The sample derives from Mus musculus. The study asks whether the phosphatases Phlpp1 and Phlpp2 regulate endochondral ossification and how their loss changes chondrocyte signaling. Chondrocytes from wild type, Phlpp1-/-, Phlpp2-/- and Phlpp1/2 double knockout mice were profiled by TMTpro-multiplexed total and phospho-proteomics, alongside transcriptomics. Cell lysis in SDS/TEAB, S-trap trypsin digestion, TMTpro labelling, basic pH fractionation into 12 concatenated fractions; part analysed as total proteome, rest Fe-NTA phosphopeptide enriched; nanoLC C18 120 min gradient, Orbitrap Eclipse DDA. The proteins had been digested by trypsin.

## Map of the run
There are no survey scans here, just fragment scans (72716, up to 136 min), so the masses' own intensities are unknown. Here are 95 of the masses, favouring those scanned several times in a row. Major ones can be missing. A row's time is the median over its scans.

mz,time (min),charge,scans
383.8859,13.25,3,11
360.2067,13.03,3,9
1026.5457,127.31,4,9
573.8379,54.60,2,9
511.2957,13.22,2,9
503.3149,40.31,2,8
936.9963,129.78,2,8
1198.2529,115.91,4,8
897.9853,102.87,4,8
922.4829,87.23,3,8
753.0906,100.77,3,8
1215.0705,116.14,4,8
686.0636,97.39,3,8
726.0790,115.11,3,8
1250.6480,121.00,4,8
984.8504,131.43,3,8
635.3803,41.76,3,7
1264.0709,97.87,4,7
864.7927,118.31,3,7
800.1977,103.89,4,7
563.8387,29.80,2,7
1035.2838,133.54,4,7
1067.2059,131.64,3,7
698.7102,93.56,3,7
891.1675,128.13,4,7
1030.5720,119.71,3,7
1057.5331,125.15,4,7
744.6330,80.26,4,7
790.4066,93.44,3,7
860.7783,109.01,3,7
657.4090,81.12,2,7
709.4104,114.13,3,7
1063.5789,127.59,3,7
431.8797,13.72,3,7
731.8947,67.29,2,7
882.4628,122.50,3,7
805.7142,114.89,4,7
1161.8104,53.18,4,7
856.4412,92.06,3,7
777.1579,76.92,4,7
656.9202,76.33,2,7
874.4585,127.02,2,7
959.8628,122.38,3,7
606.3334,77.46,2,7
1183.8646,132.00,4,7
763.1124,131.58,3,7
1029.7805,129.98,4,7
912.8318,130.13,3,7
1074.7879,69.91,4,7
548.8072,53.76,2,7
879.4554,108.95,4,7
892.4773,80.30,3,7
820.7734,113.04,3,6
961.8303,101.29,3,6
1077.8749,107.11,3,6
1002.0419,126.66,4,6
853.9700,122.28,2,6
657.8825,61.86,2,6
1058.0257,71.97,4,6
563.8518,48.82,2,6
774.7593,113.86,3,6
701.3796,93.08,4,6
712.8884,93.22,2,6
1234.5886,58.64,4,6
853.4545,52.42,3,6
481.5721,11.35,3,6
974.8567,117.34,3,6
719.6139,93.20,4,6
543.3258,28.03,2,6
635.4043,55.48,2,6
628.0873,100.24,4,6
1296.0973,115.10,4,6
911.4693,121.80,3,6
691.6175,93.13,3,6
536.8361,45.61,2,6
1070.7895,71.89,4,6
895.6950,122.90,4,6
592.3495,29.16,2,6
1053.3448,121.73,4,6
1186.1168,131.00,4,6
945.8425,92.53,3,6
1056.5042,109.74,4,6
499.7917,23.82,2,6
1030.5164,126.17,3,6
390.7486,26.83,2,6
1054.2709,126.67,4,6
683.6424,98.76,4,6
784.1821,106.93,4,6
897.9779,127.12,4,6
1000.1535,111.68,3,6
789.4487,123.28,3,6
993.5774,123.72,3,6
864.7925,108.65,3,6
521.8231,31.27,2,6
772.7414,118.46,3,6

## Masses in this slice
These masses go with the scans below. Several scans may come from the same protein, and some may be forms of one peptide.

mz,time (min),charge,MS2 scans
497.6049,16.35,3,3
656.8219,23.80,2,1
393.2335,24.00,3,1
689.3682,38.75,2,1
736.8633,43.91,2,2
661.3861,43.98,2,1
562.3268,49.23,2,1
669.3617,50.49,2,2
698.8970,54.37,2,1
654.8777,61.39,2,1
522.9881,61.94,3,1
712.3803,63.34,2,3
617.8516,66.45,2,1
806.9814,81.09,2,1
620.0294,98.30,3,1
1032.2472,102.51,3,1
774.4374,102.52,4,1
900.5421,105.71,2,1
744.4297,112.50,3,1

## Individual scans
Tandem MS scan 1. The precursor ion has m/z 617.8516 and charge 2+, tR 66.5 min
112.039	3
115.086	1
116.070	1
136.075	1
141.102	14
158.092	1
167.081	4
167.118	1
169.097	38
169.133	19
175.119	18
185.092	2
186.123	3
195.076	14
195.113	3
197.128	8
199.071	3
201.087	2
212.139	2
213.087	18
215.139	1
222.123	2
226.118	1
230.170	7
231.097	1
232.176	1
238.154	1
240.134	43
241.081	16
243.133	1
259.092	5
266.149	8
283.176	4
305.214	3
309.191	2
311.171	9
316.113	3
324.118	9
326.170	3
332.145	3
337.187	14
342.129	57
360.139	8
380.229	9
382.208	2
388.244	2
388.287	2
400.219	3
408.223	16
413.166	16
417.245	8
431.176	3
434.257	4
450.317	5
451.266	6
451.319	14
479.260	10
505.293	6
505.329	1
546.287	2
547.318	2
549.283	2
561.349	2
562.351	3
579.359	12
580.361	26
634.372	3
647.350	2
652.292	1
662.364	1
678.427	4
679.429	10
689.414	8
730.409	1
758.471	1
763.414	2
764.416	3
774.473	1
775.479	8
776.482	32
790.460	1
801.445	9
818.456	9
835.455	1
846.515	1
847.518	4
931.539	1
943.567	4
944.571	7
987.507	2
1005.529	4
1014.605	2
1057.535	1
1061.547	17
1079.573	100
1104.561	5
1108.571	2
Top candidate: [+304.2071]-EAIAELER (0.60) or none of these (0.40)
From: Plectin (Plec, Q9QXS1), if the peptide is right
What each peak is: [(158.092, "y1-NH3"), (175.119, "y1"), (305.214, "cleaved tag"), (400.219, "y3-NH3"), (417.245, "y3"), (434.257, "b1"), (505.293, "b2"), (546.287, "y4"), (689.414, "b4"), (730.409, "y6"), (790.460, "a5"), (801.445, "y7"), (818.456, "b5"), (931.539, "b6")]

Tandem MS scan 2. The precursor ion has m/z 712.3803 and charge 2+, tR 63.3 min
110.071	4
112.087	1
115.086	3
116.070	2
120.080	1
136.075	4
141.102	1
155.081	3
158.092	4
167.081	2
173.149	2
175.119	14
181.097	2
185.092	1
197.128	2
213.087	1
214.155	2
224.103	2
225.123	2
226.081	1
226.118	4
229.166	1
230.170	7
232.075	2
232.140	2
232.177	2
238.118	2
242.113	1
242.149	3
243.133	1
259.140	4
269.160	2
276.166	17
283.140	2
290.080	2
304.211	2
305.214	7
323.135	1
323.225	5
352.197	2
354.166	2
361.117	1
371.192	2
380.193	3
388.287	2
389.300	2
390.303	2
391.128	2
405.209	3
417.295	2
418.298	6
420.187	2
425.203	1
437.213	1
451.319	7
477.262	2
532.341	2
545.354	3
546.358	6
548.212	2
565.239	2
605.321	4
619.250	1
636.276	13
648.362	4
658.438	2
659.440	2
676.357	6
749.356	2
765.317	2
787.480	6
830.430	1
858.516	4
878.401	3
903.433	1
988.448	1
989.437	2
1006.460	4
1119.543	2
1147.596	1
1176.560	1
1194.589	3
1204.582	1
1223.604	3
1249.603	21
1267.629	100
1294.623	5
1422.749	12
Top candidate: [+304.2071]-LQLEAC[+57.0215]ETR (0.99)
From: Plectin (Plec, Q9QXS1)
What each peak is: [(112.087, "imm R-NH3"), (158.092, "y1-NH3"), (175.119, "y1"), (259.140, "y2-NH3"), (276.166, "y2"), (305.214, "cleaved tag"), (361.117, "int(EAC[+57.0215])"), (371.192, "int(QLE)"), (390.303, "a1"), (391.128, "int(C[+57.0215]ET)"), (405.209, "y3"), (418.298, "b1"), (546.358, "b2"), (548.212, "y4-NH3"), (565.239, "y4"), (619.250, "y5-NH3"), (636.276, "y5"), (659.440, "b3"), (765.317, "y6"), (878.401, "y7"), (988.448, "y8-H2O"), (989.437, "y8-NH3"), (1006.460, "y8")]

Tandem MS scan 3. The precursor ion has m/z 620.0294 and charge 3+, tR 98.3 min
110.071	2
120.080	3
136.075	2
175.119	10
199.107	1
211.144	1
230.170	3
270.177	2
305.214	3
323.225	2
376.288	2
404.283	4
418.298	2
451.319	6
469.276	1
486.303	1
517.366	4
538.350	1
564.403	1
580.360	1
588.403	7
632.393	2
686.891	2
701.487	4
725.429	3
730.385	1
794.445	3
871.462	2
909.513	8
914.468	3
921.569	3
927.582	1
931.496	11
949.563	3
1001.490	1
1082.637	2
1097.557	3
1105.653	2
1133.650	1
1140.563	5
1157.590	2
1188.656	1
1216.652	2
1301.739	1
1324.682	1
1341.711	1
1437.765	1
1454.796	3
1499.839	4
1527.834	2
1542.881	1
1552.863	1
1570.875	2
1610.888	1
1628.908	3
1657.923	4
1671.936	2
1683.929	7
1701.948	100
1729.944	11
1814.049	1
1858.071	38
Top candidate: [+304.2071]-VLALPEPSPAAPTLR, carrying a sodium ion in place of a proton (+21.982 Da) at an undetermined site (0.90)
From: Plectin (Plec, Q9QXS1)
What each peak is: [(175.119, "y1"), (305.214, "cleaved tag"), (376.288, "a1"), (404.283, "b1"), (469.276, "y4-NH3"), (486.303, "y4"), (517.366, "b2"), (588.403, "b3"), (701.487, "b4"), (725.429, "y7"), (794.445, "y8-H2O"), (909.513, "y9"), (921.569, "a6"), (949.563, "b6"), (1105.653, "a8"), (1133.650, "b8"), (1140.563, "y11-NH3"), (1157.590, "y11"), (1301.739, "b10"), (1324.682, "y13-NH3"), (1341.711, "y13"), (1437.765, "y14-NH3"), (1454.796, "y14"), (1542.881, "a13"), (1552.863, "b13-H2O"), (1570.875, "b13"), (1858.071, "prec")]

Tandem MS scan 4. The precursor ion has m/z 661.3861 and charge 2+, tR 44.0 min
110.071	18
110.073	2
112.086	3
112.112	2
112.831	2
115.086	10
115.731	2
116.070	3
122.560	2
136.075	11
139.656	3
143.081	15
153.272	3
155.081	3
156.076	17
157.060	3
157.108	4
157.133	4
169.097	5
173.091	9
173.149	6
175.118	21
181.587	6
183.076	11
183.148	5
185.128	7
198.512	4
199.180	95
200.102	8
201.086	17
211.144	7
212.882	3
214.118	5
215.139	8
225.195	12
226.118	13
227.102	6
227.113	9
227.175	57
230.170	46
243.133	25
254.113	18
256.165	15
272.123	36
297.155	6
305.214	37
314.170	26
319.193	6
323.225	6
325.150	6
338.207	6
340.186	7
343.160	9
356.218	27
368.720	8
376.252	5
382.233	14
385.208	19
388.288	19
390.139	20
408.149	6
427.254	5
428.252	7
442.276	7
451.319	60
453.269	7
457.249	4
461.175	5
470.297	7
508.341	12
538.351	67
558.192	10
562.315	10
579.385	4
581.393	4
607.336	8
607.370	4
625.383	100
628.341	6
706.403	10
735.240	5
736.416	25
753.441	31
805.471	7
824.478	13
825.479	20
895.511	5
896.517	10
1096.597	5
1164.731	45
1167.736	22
Top candidate: LLEAAAQSSK[+304.2071] (0.99)
From: Plectin (Plec, Q9QXS1)
What each peak is: [(199.180, "a2"), (214.118, "int(AAA)"), (227.175, "b2"), (254.113, "int(EAA-H2O)"), (272.123, "int(EAA)"), (305.214, "cleaved tag"), (314.170, "int(LEA)"), (338.207, "b3-H2O"), (343.160, "int(EAAA)"), (356.218, "b3"), (385.208, "int(LEAA)"), (427.254, "b4"), (451.319, "y1"), (538.351, "y2"), (607.370, "y3-H2O"), (625.383, "y3"), (736.416, "y4-NH3"), (753.441, "y4"), (824.478, "y5"), (895.511, "y6")]

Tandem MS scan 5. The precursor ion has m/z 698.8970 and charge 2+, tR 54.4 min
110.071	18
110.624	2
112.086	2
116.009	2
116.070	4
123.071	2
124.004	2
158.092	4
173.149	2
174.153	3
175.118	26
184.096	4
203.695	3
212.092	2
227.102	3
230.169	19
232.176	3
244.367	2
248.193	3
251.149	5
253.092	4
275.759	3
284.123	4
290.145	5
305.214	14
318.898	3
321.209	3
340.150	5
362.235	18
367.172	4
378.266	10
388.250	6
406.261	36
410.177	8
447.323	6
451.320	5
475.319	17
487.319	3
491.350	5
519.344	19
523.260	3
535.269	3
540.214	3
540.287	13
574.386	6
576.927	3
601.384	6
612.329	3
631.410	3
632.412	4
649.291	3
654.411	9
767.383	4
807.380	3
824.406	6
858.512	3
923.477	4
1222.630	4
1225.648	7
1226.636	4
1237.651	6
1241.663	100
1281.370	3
Top candidate: [+304.2071]-GLVGPELHDR (0.99)
From: Plectin (Plec, Q9QXS1)
What each peak is: [(110.071, "imm H"), (112.086, "imm R-NH3"), (158.092, "y1-NH3"), (175.118, "y1"), (284.123, "int(GPE)"), (290.145, "y2"), (305.214, "cleaved tag"), (362.235, "b1"), (410.177, "y3-NH3"), (447.323, "a2"), (475.319, "b2"), (523.260, "y4-NH3"), (540.287, "y4"), (574.386, "b3"), (631.410, "b4")]

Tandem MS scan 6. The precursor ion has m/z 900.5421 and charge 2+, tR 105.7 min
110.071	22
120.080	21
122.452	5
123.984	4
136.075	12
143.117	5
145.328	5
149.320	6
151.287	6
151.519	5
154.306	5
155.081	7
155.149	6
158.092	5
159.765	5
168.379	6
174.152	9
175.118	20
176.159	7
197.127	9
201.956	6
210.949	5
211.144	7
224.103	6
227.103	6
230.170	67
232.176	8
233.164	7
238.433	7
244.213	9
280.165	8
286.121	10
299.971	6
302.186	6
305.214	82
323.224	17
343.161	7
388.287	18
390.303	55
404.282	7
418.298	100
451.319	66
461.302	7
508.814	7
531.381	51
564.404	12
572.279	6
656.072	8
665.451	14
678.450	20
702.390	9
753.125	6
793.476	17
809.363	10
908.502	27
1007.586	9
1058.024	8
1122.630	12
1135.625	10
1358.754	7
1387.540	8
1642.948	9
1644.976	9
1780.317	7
Top candidate: [+304.2071]-LLFN[+0.9840]DVQTLK[+304.2071] (0.99)
From: Plectin (Plec, Q9QXS1)
What each peak is: [(120.080, "imm F"), (305.214, "cleaved tag"), (343.161, "int(DVQ)"), (390.303, "a1"), (418.298, "b1"), (451.319, "y1"), (531.381, "b2"), (564.404, "y2"), (665.451, "y3"), (678.450, "b3"), (793.476, "b4"), (908.502, "b5"), (1122.630, "y7"), (1135.625, "b7")]

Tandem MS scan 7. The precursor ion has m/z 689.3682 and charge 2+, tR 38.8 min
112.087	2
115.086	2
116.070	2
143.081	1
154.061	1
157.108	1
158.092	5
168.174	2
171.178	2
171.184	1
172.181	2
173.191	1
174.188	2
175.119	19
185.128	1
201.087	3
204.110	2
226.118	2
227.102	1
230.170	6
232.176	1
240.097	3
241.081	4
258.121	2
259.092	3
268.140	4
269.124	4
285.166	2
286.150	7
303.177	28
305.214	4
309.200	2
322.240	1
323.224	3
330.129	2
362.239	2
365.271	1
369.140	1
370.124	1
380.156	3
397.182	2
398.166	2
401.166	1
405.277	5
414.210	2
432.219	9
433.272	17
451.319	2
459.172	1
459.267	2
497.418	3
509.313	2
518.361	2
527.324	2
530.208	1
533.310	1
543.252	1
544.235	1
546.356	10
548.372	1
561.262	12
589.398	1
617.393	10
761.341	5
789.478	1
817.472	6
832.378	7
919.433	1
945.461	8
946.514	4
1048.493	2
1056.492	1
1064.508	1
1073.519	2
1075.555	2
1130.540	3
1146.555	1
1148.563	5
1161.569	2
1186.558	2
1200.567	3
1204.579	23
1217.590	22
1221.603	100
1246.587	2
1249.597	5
Top candidate: [+304.2071]-QLAAEEEQR (0.99)
From: Plectin (Plec, Q9QXS1)
What each peak is: [(112.087, "imm R-NH3"), (157.108, "y1-H2O"), (158.092, "y1-NH3"), (175.119, "y1"), (285.166, "y2-H2O"), (286.150, "y2-NH3"), (303.177, "y2"), (305.214, "cleaved tag"), (330.129, "int(AEE)"), (401.166, "int(AAEE)"), (405.277, "a1"), (414.210, "y3-H2O"), (432.219, "y3"), (433.272, "b1"), (459.172, "int(AEEE)"), (518.361, "a2"), (543.252, "y4-H2O"), (544.235, "y4-NH3"), (546.356, "b2"), (561.262, "y4"), (589.398, "a3"), (617.393, "b3"), (761.341, "y6"), (789.478, "a5"), (817.472, "b5"), (832.378, "y7"), (945.461, "y8"), (946.514, "b6"), (1075.555, "b7")]

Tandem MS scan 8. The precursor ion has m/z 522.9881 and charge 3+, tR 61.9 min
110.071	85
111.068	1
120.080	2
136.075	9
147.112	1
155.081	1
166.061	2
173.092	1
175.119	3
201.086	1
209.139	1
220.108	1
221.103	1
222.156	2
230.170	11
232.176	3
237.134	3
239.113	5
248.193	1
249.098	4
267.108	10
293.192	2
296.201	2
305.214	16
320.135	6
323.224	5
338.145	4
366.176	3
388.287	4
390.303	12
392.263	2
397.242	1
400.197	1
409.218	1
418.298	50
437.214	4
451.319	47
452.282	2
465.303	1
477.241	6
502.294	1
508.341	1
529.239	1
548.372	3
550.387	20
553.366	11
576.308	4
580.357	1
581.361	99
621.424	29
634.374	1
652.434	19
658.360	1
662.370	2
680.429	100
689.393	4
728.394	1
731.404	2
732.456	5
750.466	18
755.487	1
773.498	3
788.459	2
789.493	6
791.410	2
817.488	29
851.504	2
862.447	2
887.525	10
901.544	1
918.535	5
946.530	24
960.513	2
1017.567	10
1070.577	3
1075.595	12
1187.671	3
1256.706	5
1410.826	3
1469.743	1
Top candidate: [+304.2071]-LYVHEAVK[+304.2071] (0.99)
From: Plectin (Plec, Q9QXS1)
What each peak is: [(110.071, "imm H"), (136.075, "imm Y"), (173.092, "int(EA-CO)"), (201.086, "int(EA)"), (209.139, "int(VH-CO)"), (237.134, "int(VH)"), (239.113, "int(HE-CO)"), (249.098, "int(HE-H2O)"), (267.108, "int(HE)"), (305.214, "cleaved tag"), (320.135, "int(HEA-H2O)"), (338.145, "int(HEA)"), (366.176, "int(VHE)"), (390.303, "a1"), (400.197, "int(YVH)"), (418.298, "b1"), (437.214, "int(VHEA)"), (451.319, "y1"), (529.239, "int(YVHE)"), (550.387, "y2"), (553.366, "a2"), (581.361, "b2"), (621.424, "y3"), (652.434, "a3"), (680.429, "b3"), (732.456, "y4-H2O"), (750.466, "y4"), (789.493, "a4"), (817.488, "b4"), (887.525, "y5"), (918.535, "a5"), (946.530, "b5"), (1017.567, "b6")]

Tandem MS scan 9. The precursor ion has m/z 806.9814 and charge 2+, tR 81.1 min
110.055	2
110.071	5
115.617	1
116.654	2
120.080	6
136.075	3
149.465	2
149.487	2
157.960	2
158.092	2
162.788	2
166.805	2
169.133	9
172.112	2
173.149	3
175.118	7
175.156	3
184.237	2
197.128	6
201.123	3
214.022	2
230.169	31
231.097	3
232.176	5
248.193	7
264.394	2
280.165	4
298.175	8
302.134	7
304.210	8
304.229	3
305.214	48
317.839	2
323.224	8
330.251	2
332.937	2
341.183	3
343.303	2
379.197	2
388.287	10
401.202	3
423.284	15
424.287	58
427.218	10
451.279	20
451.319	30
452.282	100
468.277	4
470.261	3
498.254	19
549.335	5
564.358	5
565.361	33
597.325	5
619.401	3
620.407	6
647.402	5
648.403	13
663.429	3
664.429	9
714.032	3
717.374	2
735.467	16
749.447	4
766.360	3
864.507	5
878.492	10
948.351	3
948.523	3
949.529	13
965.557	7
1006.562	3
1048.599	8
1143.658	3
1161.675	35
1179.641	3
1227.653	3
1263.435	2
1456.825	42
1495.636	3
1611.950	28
Top candidate: [+304.2071]-FPVTEAVNK[+304.2071] (0.99)
From: Plectin (Plec, Q9QXS1)
What each peak is: [(120.080, "imm F"), (169.133, "int(PV-CO)"), (197.128, "int(PV)"), (201.123, "int(VT)"), (231.097, "int(TE)"), (280.165, "int(PVT-H2O)"), (298.175, "int(PVT)"), (302.134, "int(TEA)"), (305.214, "cleaved tag"), (401.202, "int(VTEA)"), (424.287, "a1"), (427.218, "int(PVTE)"), (451.319, "y1"), (452.282, "b1"), (498.254, "int(PVTEA)"), (549.335, "b2"), (565.361, "y2"), (597.325, "int(PVTEAV)"), (620.407, "a3"), (647.402, "y3-NH3"), (648.403, "b3"), (664.429, "y3"), (735.467, "y4"), (749.447, "b4"), (864.507, "y5"), (878.492, "b5"), (948.523, "y6-NH3"), (949.529, "b6"), (965.557, "y6"), (1048.599, "b7"), (1143.658, "y8-H2O"), (1161.675, "y8")]

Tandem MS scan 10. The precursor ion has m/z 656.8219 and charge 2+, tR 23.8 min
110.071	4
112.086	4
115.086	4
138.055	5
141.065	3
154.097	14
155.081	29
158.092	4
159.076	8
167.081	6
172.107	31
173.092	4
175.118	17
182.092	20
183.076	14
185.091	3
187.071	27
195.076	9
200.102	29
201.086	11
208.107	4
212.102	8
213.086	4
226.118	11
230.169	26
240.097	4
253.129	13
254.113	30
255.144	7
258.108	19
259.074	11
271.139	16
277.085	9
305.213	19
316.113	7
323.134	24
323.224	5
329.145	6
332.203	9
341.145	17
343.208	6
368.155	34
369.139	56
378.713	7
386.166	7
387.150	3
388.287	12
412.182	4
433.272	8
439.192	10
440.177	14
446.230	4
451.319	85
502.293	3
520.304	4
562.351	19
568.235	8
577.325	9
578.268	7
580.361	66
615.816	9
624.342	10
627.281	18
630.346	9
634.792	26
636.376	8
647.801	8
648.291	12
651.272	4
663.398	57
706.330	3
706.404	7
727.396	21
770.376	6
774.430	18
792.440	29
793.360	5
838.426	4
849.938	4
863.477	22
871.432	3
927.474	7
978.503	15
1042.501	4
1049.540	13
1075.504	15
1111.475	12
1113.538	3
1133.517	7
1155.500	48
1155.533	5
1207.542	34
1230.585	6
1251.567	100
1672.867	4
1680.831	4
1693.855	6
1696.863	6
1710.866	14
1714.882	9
Top candidate: QAADAEM[+15.9949]EK[+304.2071] (0.99)
From: Plectin (Plec, Q9QXS1)
What each peak is: [(172.107, "a2"), (182.092, "b2-H2O"), (183.076, "b2-NH3"), (200.102, "b2"), (253.129, "b3-H2O"), (254.113, "b3-NH3"), (258.108, "int(AAD)"), (271.139, "b3"), (305.213, "cleaved tag"), (316.113, "int(DAE)"), (329.145, "int(AADA)"), (368.155, "b4-H2O"), (369.139, "b4-NH3"), (386.166, "b4"), (387.150, "int(ADAE)"), (439.192, "b5-H2O"), (440.177, "b5-NH3"), (451.319, "y1"), (562.351, "y2-H2O"), (568.235, "b6-H2O"), (580.361, "y2"), (663.398, "y3-CH4SO"), (727.396, "y3"), (792.440, "y4-CH4SO"), (838.426, "y4-H2O"), (863.477, "y5-CH4SO"), (927.474, "y5"), (978.503, "y6-CH4SO"), (1042.501, "y6"), (1049.540, "y7-CH4SO"), (1113.538, "y7")]

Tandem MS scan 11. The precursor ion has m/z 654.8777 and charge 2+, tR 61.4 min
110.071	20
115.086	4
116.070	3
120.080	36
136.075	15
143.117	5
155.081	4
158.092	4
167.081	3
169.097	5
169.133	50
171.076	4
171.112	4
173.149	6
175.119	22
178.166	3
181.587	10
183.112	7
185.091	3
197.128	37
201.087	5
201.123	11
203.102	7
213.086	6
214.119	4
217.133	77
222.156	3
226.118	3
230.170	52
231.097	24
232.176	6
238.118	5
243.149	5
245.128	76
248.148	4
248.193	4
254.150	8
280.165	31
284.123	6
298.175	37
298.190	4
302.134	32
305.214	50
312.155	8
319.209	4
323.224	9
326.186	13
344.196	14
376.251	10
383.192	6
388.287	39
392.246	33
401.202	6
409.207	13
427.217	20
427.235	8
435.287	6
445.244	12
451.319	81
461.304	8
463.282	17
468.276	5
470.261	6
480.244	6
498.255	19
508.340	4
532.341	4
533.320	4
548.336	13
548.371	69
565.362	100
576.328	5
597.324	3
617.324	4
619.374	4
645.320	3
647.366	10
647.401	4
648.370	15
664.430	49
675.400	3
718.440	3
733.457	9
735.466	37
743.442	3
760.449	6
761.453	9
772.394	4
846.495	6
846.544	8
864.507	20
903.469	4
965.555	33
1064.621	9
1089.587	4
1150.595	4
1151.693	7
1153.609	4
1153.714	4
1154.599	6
Compared with scan 9, the neutral mass is about 304.21 Da lighter. The peaks in common include scan 9's y1, y2, y3, y4, y5 and y6. Moved by the same mass: that scan's b2 to 245.128, b3 to 344.196, b4 to 445.244, b6 to 645.320.
Top candidate: FPVTEAVNK[+304.2071] (0.99)
From: Plectin (Plec, Q9QXS1)
What each peak is: [(120.080, "imm F"), (217.133, "a2"), (245.128, "b2"), (280.165, "int(PVT-H2O)"), (284.123, "int(TEA-H2O)"), (298.175, "int(PVT)"), (302.134, "int(TEA)"), (305.214, "cleaved tag"), (326.186, "b3-H2O"), (344.196, "b3"), (401.202, "int(VTEA)"), (427.217, "int(PVTE)"), (427.235, "b4-H2O"), (445.244, "b4"), (451.319, "y1"), (498.255, "int(PVTEA)"), (548.336, "y2-NH3"), (565.362, "y2"), (597.324, "int(PVTEAV)"), (617.324, "a6"), (645.320, "b6"), (647.401, "y3-NH3"), (664.430, "y3"), (718.440, "y4-NH3"), (735.466, "y4"), (846.495, "y5-H2O"), (864.507, "y5"), (965.555, "y6"), (1064.621, "y7")]

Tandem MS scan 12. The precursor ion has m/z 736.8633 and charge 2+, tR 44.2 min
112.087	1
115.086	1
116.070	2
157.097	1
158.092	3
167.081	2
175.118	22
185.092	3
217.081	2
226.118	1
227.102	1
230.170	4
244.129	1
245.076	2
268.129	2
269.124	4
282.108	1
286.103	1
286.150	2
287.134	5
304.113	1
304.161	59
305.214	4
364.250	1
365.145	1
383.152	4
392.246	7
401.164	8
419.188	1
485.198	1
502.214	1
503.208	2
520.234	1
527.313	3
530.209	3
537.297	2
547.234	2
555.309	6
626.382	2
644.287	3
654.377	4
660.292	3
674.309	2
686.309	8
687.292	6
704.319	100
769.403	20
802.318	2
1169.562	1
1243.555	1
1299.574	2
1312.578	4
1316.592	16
Top candidate: [+304.2071]-SYVDPSTDER (0.99)
From: Plectin (Plec, Q9QXS1)
What each peak is: [(112.087, "imm R-NH3"), (157.097, "int(PS-CO)"), (158.092, "y1-NH3"), (167.081, "int(PS-H2O)"), (175.118, "y1"), (185.092, "int(PS)"), (217.081, "int(TD)"), (245.076, "int(DE)"), (286.103, "int(STD-H2O)"), (286.150, "y2-H2O"), (287.134, "y2-NH3"), (304.113, "int(STD)"), (304.161, "y2"), (305.214, "cleaved tag"), (364.250, "a1"), (392.246, "b1"), (401.164, "int(DPST)"), (419.188, "y3"), (503.208, "y4-NH3"), (520.234, "y4"), (527.313, "a2"), (530.209, "int(PSTDE)"), (537.297, "b2-H2O"), (555.309, "b2"), (626.382, "a3"), (654.377, "b3"), (686.309, "y6-H2O"), (687.292, "y6-NH3"), (704.319, "y6"), (769.403, "b4"), (802.318, "y7-NH3"), (1169.562, "b8")]

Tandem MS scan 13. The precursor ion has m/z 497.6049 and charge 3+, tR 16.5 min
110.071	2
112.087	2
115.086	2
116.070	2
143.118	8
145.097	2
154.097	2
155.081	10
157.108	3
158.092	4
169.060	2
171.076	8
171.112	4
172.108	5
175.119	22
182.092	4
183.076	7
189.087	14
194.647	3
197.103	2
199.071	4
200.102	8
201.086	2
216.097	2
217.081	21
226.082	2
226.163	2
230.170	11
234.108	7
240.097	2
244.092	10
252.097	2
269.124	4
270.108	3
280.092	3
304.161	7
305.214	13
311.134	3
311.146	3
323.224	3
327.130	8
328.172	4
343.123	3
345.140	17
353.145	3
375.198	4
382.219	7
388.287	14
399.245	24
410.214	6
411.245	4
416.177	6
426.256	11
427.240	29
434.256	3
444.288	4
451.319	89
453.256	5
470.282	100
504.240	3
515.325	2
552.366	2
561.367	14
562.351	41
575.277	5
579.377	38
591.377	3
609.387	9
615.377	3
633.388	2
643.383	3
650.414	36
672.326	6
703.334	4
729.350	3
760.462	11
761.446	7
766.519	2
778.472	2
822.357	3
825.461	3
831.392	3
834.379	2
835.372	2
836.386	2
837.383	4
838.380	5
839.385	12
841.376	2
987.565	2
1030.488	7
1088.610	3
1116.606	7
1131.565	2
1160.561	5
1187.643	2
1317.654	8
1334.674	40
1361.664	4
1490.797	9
Top candidate: [+304.2071]-RAQQQAEAER (0.90)
From: Plectin (Plec, Q9QXS1)
What each peak is: [(112.087, "imm R-NH3"), (157.108, "y1-H2O"), (158.092, "y1-NH3"), (175.119, "y1"), (304.161, "y2"), (305.214, "cleaved tag"), (375.198, "y3"), (504.240, "y4"), (515.325, "b2-NH3"), (575.277, "y5"), (643.383, "b3-NH3"), (703.334, "y6"), (831.392, "y7"), (987.565, "b6"), (1030.488, "y9"), (1088.610, "a7"), (1116.606, "b7"), (1187.643, "b8"), (1490.797, "prec")]

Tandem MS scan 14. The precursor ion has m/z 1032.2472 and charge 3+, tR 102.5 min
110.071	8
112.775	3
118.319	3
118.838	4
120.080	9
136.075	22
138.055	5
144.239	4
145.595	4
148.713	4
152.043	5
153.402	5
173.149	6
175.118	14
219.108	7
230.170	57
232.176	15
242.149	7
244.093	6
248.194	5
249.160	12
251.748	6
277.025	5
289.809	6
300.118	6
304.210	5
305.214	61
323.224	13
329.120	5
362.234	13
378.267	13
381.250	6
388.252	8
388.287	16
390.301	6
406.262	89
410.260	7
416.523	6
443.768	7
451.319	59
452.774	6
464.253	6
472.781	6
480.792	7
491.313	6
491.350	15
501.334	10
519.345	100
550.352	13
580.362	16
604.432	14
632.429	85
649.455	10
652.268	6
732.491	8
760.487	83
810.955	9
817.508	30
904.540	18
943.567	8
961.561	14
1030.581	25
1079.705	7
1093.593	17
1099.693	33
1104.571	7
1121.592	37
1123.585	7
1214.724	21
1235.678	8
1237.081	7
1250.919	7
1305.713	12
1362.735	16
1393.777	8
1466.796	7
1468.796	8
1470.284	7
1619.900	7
Top candidate: [+304.2071]-TLLQGSGC[+57.0215]LAGIYLEDSK[+304.2071]EK[+304.2071] (0.99)
From: Plectin (Plec, Q9QXS1)
What each peak is: [(136.075, "imm Y"), (242.149, "int(LQ)"), (305.214, "cleaved tag"), (378.267, "a1"), (406.262, "b1"), (451.319, "y1"), (491.350, "a2"), (501.334, "b2-H2O"), (519.345, "b2"), (550.352, "y4++"), (580.362, "y2"), (604.432, "a3"), (632.429, "b3"), (732.491, "a4"), (760.487, "b4"), (817.508, "b5"), (904.540, "b6"), (961.561, "b7"), (1093.593, "a8"), (1099.693, "y4"), (1104.571, "b8-NH3"), (1121.592, "b8"), (1214.724, "y5"), (1305.713, "b10"), (1362.735, "b11"), (1619.900, "y8")]

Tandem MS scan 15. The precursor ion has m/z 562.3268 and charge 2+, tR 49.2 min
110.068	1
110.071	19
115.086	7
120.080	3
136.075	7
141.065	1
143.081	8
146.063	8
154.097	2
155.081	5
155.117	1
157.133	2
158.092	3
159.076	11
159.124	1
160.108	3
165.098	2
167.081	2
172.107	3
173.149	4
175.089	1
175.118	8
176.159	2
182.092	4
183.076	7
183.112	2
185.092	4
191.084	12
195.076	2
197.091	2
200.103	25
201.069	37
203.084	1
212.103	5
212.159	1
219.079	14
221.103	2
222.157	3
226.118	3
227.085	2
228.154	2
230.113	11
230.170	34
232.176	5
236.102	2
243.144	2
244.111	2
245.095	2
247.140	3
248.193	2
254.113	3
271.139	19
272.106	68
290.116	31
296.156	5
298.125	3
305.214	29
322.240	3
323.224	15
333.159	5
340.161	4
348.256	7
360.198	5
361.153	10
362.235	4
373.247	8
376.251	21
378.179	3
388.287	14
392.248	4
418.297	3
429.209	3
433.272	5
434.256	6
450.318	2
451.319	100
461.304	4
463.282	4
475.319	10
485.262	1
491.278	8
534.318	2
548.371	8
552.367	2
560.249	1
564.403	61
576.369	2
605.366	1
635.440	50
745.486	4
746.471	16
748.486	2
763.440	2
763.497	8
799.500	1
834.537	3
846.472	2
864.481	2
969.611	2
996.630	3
Top candidate: MSAAQALK[+304.2071] (0.99)
From: Plectin (Plec, Q9QXS1)
What each peak is: [(115.086, "int(AA-CO)"), (141.065, "int(SA-H2O)"), (143.081, "int(AA)"), (159.076, "int(SA)"), (172.107, "int(AQ-CO)"), (191.084, "a2"), (200.103, "int(AQ)"), (201.069, "b2-H2O"), (212.103, "int(SAA-H2O)"), (219.079, "b2"), (230.113, "int(SAA)"), (271.139, "int(AAQ)"), (272.106, "b3-H2O"), (290.116, "b3"), (305.214, "cleaved tag"), (333.159, "a4"), (361.153, "b4"), (451.319, "y1"), (560.249, "b6"), (564.403, "y2"), (635.440, "y3"), (745.486, "y4-H2O"), (746.471, "y4-NH3"), (763.497, "y4"), (834.537, "y5")]

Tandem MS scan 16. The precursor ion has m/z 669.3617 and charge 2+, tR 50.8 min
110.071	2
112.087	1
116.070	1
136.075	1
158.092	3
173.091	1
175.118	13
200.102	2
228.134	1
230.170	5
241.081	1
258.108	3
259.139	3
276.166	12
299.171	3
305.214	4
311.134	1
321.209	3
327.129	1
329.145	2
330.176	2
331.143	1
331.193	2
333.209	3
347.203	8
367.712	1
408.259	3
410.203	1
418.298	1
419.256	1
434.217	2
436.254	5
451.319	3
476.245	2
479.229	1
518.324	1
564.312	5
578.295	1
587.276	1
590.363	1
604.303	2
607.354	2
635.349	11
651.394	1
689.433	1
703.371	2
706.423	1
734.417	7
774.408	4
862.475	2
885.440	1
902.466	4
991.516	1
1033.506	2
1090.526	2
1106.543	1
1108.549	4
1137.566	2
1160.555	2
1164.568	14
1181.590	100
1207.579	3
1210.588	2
Top candidate: [+304.2071]-MQAVQEATR (0.99)
From: Plectin (Plec, Q9QXS1)
What each peak is: [(112.087, "imm R-NH3"), (158.092, "y1-NH3"), (175.118, "y1"), (259.139, "y2-NH3"), (276.166, "y2"), (299.171, "int(QAV)"), (305.214, "cleaved tag"), (311.134, "int(QEA-H2O)"), (329.145, "int(QEA)"), (330.176, "y3-NH3"), (347.203, "y3"), (408.259, "a1"), (436.254, "b1"), (476.245, "y4"), (564.312, "b2"), (587.276, "y5-NH3"), (604.303, "y5"), (607.354, "a3"), (635.349, "b3"), (703.371, "y6"), (706.423, "a4"), (734.417, "b4"), (774.408, "y7"), (862.475, "b5"), (885.440, "y8-NH3"), (902.466, "y8"), (991.516, "b6")]

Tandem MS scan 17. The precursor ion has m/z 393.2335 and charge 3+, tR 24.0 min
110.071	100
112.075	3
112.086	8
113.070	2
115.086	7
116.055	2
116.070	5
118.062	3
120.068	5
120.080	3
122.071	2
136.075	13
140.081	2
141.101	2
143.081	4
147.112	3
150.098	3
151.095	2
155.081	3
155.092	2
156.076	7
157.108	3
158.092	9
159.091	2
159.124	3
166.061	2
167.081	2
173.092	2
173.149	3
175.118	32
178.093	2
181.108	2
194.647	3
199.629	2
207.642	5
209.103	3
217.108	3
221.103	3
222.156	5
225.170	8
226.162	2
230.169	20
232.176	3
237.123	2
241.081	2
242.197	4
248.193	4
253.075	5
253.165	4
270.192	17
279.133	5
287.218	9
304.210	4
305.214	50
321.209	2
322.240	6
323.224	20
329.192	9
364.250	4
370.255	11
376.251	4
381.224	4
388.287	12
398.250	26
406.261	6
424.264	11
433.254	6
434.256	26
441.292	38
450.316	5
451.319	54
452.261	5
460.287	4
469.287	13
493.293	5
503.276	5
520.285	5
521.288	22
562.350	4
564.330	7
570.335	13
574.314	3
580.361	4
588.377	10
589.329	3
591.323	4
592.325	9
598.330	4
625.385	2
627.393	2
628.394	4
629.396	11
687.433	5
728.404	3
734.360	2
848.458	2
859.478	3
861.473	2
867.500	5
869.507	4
Top candidate: RLQAEEK[+304.2071] (0.95)
From: Plectin (Plec, Q9QXS1)
What each peak is: [(112.086, "imm R-NH3"), (199.629, "b3++"), (226.162, "y1++"), (242.197, "a2"), (253.165, "b2-NH3"), (270.192, "b2"), (305.214, "cleaved tag"), (370.255, "a3"), (381.224, "b3-NH3"), (398.250, "b3"), (441.292, "a4"), (451.319, "y1"), (452.261, "b4-NH3"), (469.287, "b4"), (562.350, "y2-H2O"), (570.335, "a5"), (580.361, "y2"), (598.330, "b5")]

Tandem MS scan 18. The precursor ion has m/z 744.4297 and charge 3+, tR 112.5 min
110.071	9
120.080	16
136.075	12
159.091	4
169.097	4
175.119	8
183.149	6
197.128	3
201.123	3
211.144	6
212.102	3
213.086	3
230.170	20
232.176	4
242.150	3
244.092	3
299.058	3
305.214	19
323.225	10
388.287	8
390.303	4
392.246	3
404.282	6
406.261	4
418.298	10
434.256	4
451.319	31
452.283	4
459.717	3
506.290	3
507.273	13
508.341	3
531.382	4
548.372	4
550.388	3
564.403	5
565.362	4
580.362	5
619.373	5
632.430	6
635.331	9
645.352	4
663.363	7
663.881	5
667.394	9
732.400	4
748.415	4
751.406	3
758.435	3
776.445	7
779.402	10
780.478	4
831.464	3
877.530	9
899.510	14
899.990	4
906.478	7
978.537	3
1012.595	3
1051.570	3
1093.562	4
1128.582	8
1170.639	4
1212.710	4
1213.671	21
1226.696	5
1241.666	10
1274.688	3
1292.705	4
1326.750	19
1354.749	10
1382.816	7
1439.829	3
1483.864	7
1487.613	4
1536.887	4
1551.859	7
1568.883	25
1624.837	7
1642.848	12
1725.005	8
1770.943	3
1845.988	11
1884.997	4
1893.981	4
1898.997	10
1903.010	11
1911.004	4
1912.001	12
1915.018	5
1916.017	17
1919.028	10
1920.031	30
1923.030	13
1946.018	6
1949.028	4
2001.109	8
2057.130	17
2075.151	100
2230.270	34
Top candidate: no confident match

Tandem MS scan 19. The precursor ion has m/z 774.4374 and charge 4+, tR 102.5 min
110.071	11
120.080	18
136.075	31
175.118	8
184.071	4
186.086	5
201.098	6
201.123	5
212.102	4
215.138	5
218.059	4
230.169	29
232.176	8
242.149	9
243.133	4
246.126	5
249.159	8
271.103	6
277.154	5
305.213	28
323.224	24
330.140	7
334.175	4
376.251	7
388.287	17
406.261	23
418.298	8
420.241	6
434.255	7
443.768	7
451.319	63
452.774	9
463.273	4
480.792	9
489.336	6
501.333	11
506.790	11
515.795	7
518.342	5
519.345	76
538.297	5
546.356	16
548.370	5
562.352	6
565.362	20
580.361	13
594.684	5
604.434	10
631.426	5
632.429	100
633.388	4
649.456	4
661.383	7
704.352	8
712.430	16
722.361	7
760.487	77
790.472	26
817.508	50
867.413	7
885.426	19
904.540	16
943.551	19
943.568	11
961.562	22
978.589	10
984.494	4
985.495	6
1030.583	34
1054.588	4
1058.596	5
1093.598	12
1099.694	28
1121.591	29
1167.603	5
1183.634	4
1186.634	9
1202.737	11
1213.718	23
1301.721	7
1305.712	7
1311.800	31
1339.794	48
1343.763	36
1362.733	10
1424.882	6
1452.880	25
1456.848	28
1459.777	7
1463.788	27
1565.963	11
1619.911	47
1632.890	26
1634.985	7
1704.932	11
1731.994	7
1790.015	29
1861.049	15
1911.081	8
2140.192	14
Same neutral mass as scan 14, at another charge and at about the same time. Shared peaks include scan 14's b7, b8, b10, b11, y1, y2, y4 and y8.
Top candidate: [+304.2071]-TLLQGSGC[+57.0215]LAGIYLEDSK[+304.2071]EK[+304.2071] (0.99)
From: Plectin (Plec, Q9QXS1)
What each peak is: [(136.075, "imm Y"), (186.086, "int(QG)"), (215.138, "int(LE-CO)"), (218.059, "int(GC[+57.0215])"), (242.149, "int(LQ)"), (243.133, "int(LE)"), (249.159, "int(IY-CO)"), (277.154, "int(IY)"), (305.213, "cleaved tag"), (330.140, "int(QGSG)"), (334.175, "int(GIY)"), (406.261, "b1"), (451.319, "y1"), (501.333, "b2-H2O"), (519.345, "b2"), (562.352, "y2-H2O"), (580.361, "y2"), (604.434, "a3"), (632.429, "b3"), (760.487, "b4"), (817.508, "b5"), (904.540, "b6"), (943.551, "b7-H2O"), (961.562, "b7"), (1093.598, "a8"), (1099.694, "y4"), (1121.591, "b8"), (1305.712, "b10"), (1343.763, "y6"), (1362.733, "b11"), (1456.848, "y7"), (1619.911, "y8"), (1790.015, "y10"), (1861.049, "y11")]
Likely co-fragmented peptide: [+304.2071]-SDQSYVISFVVPNQK[+304.2071], 3+, precursor 773.77. Ions: b4 722.361, y4 790.472, b5 885.426, b6 984.494

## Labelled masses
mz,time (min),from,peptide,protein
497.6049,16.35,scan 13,[+304.2071]-RAQQQAEAER,Plec
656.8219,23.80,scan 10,QAADAEM[+15.9949]EK[+304.2071],Plec
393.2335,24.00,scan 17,RLQAEEK[+304.2071],Plec
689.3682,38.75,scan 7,[+304.2071]-QLAAEEEQR,Plec
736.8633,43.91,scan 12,[+304.2071]-SYVDPSTDER,Plec
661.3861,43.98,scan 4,LLEAAAQSSK[+304.2071],Plec
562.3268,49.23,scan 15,MSAAQALK[+304.2071],Plec
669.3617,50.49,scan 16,[+304.2071]-MQAVQEATR,Plec
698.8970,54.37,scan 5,[+304.2071]-GLVGPELHDR,Plec
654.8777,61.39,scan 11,FPVTEAVNK[+304.2071],Plec
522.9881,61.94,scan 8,[+304.2071]-LYVHEAVK[+304.2071],Plec
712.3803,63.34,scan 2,[+304.2071]-LQLEAC[+57.0215]ETR,Plec
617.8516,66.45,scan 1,[+304.2071]-EAIAELER (uncertain),"Plec, if the peptide is right"
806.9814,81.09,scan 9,[+304.2071]-FPVTEAVNK[+304.2071],Plec
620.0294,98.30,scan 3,"[+304.2071]-VLALPEPSPAAPTLR plus a sodium ion in place of a proton (+21.982 Da), site not determined",Plec
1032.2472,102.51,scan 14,[+304.2071]-TLLQGSGC[+57.0215]LAGIYLEDSK[+304.2071]EK[+304.2071],Plec
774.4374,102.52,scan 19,[+304.2071]-TLLQGSGC[+57.0215]LAGIYLEDSK[+304.2071]EK[+304.2071],Plec
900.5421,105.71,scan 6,[+304.2071]-LLFN[+0.9840]DVQTLK[+304.2071],Plec
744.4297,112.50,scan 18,unknown,-

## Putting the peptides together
- Scans 2, 3, 4, 5, 6, 7, 8, 9, 10, 11, 12, 13, 14, 15, 16, 17 and 19: 15 peptides of Plectin (Plec, Q9QXS1). These scans cover residues 599-608, 1139-1147, 1195-1209, 1758-1767, 2119-2127, 2191-2197, 2306-2314, 2461-2469, 3493-3512, 3551-3558, 3895-3904, 3989-3998, 4474-4482, 4512-4519 and 4607-4616 of its 4691 residues. Scan 1 may belong here too.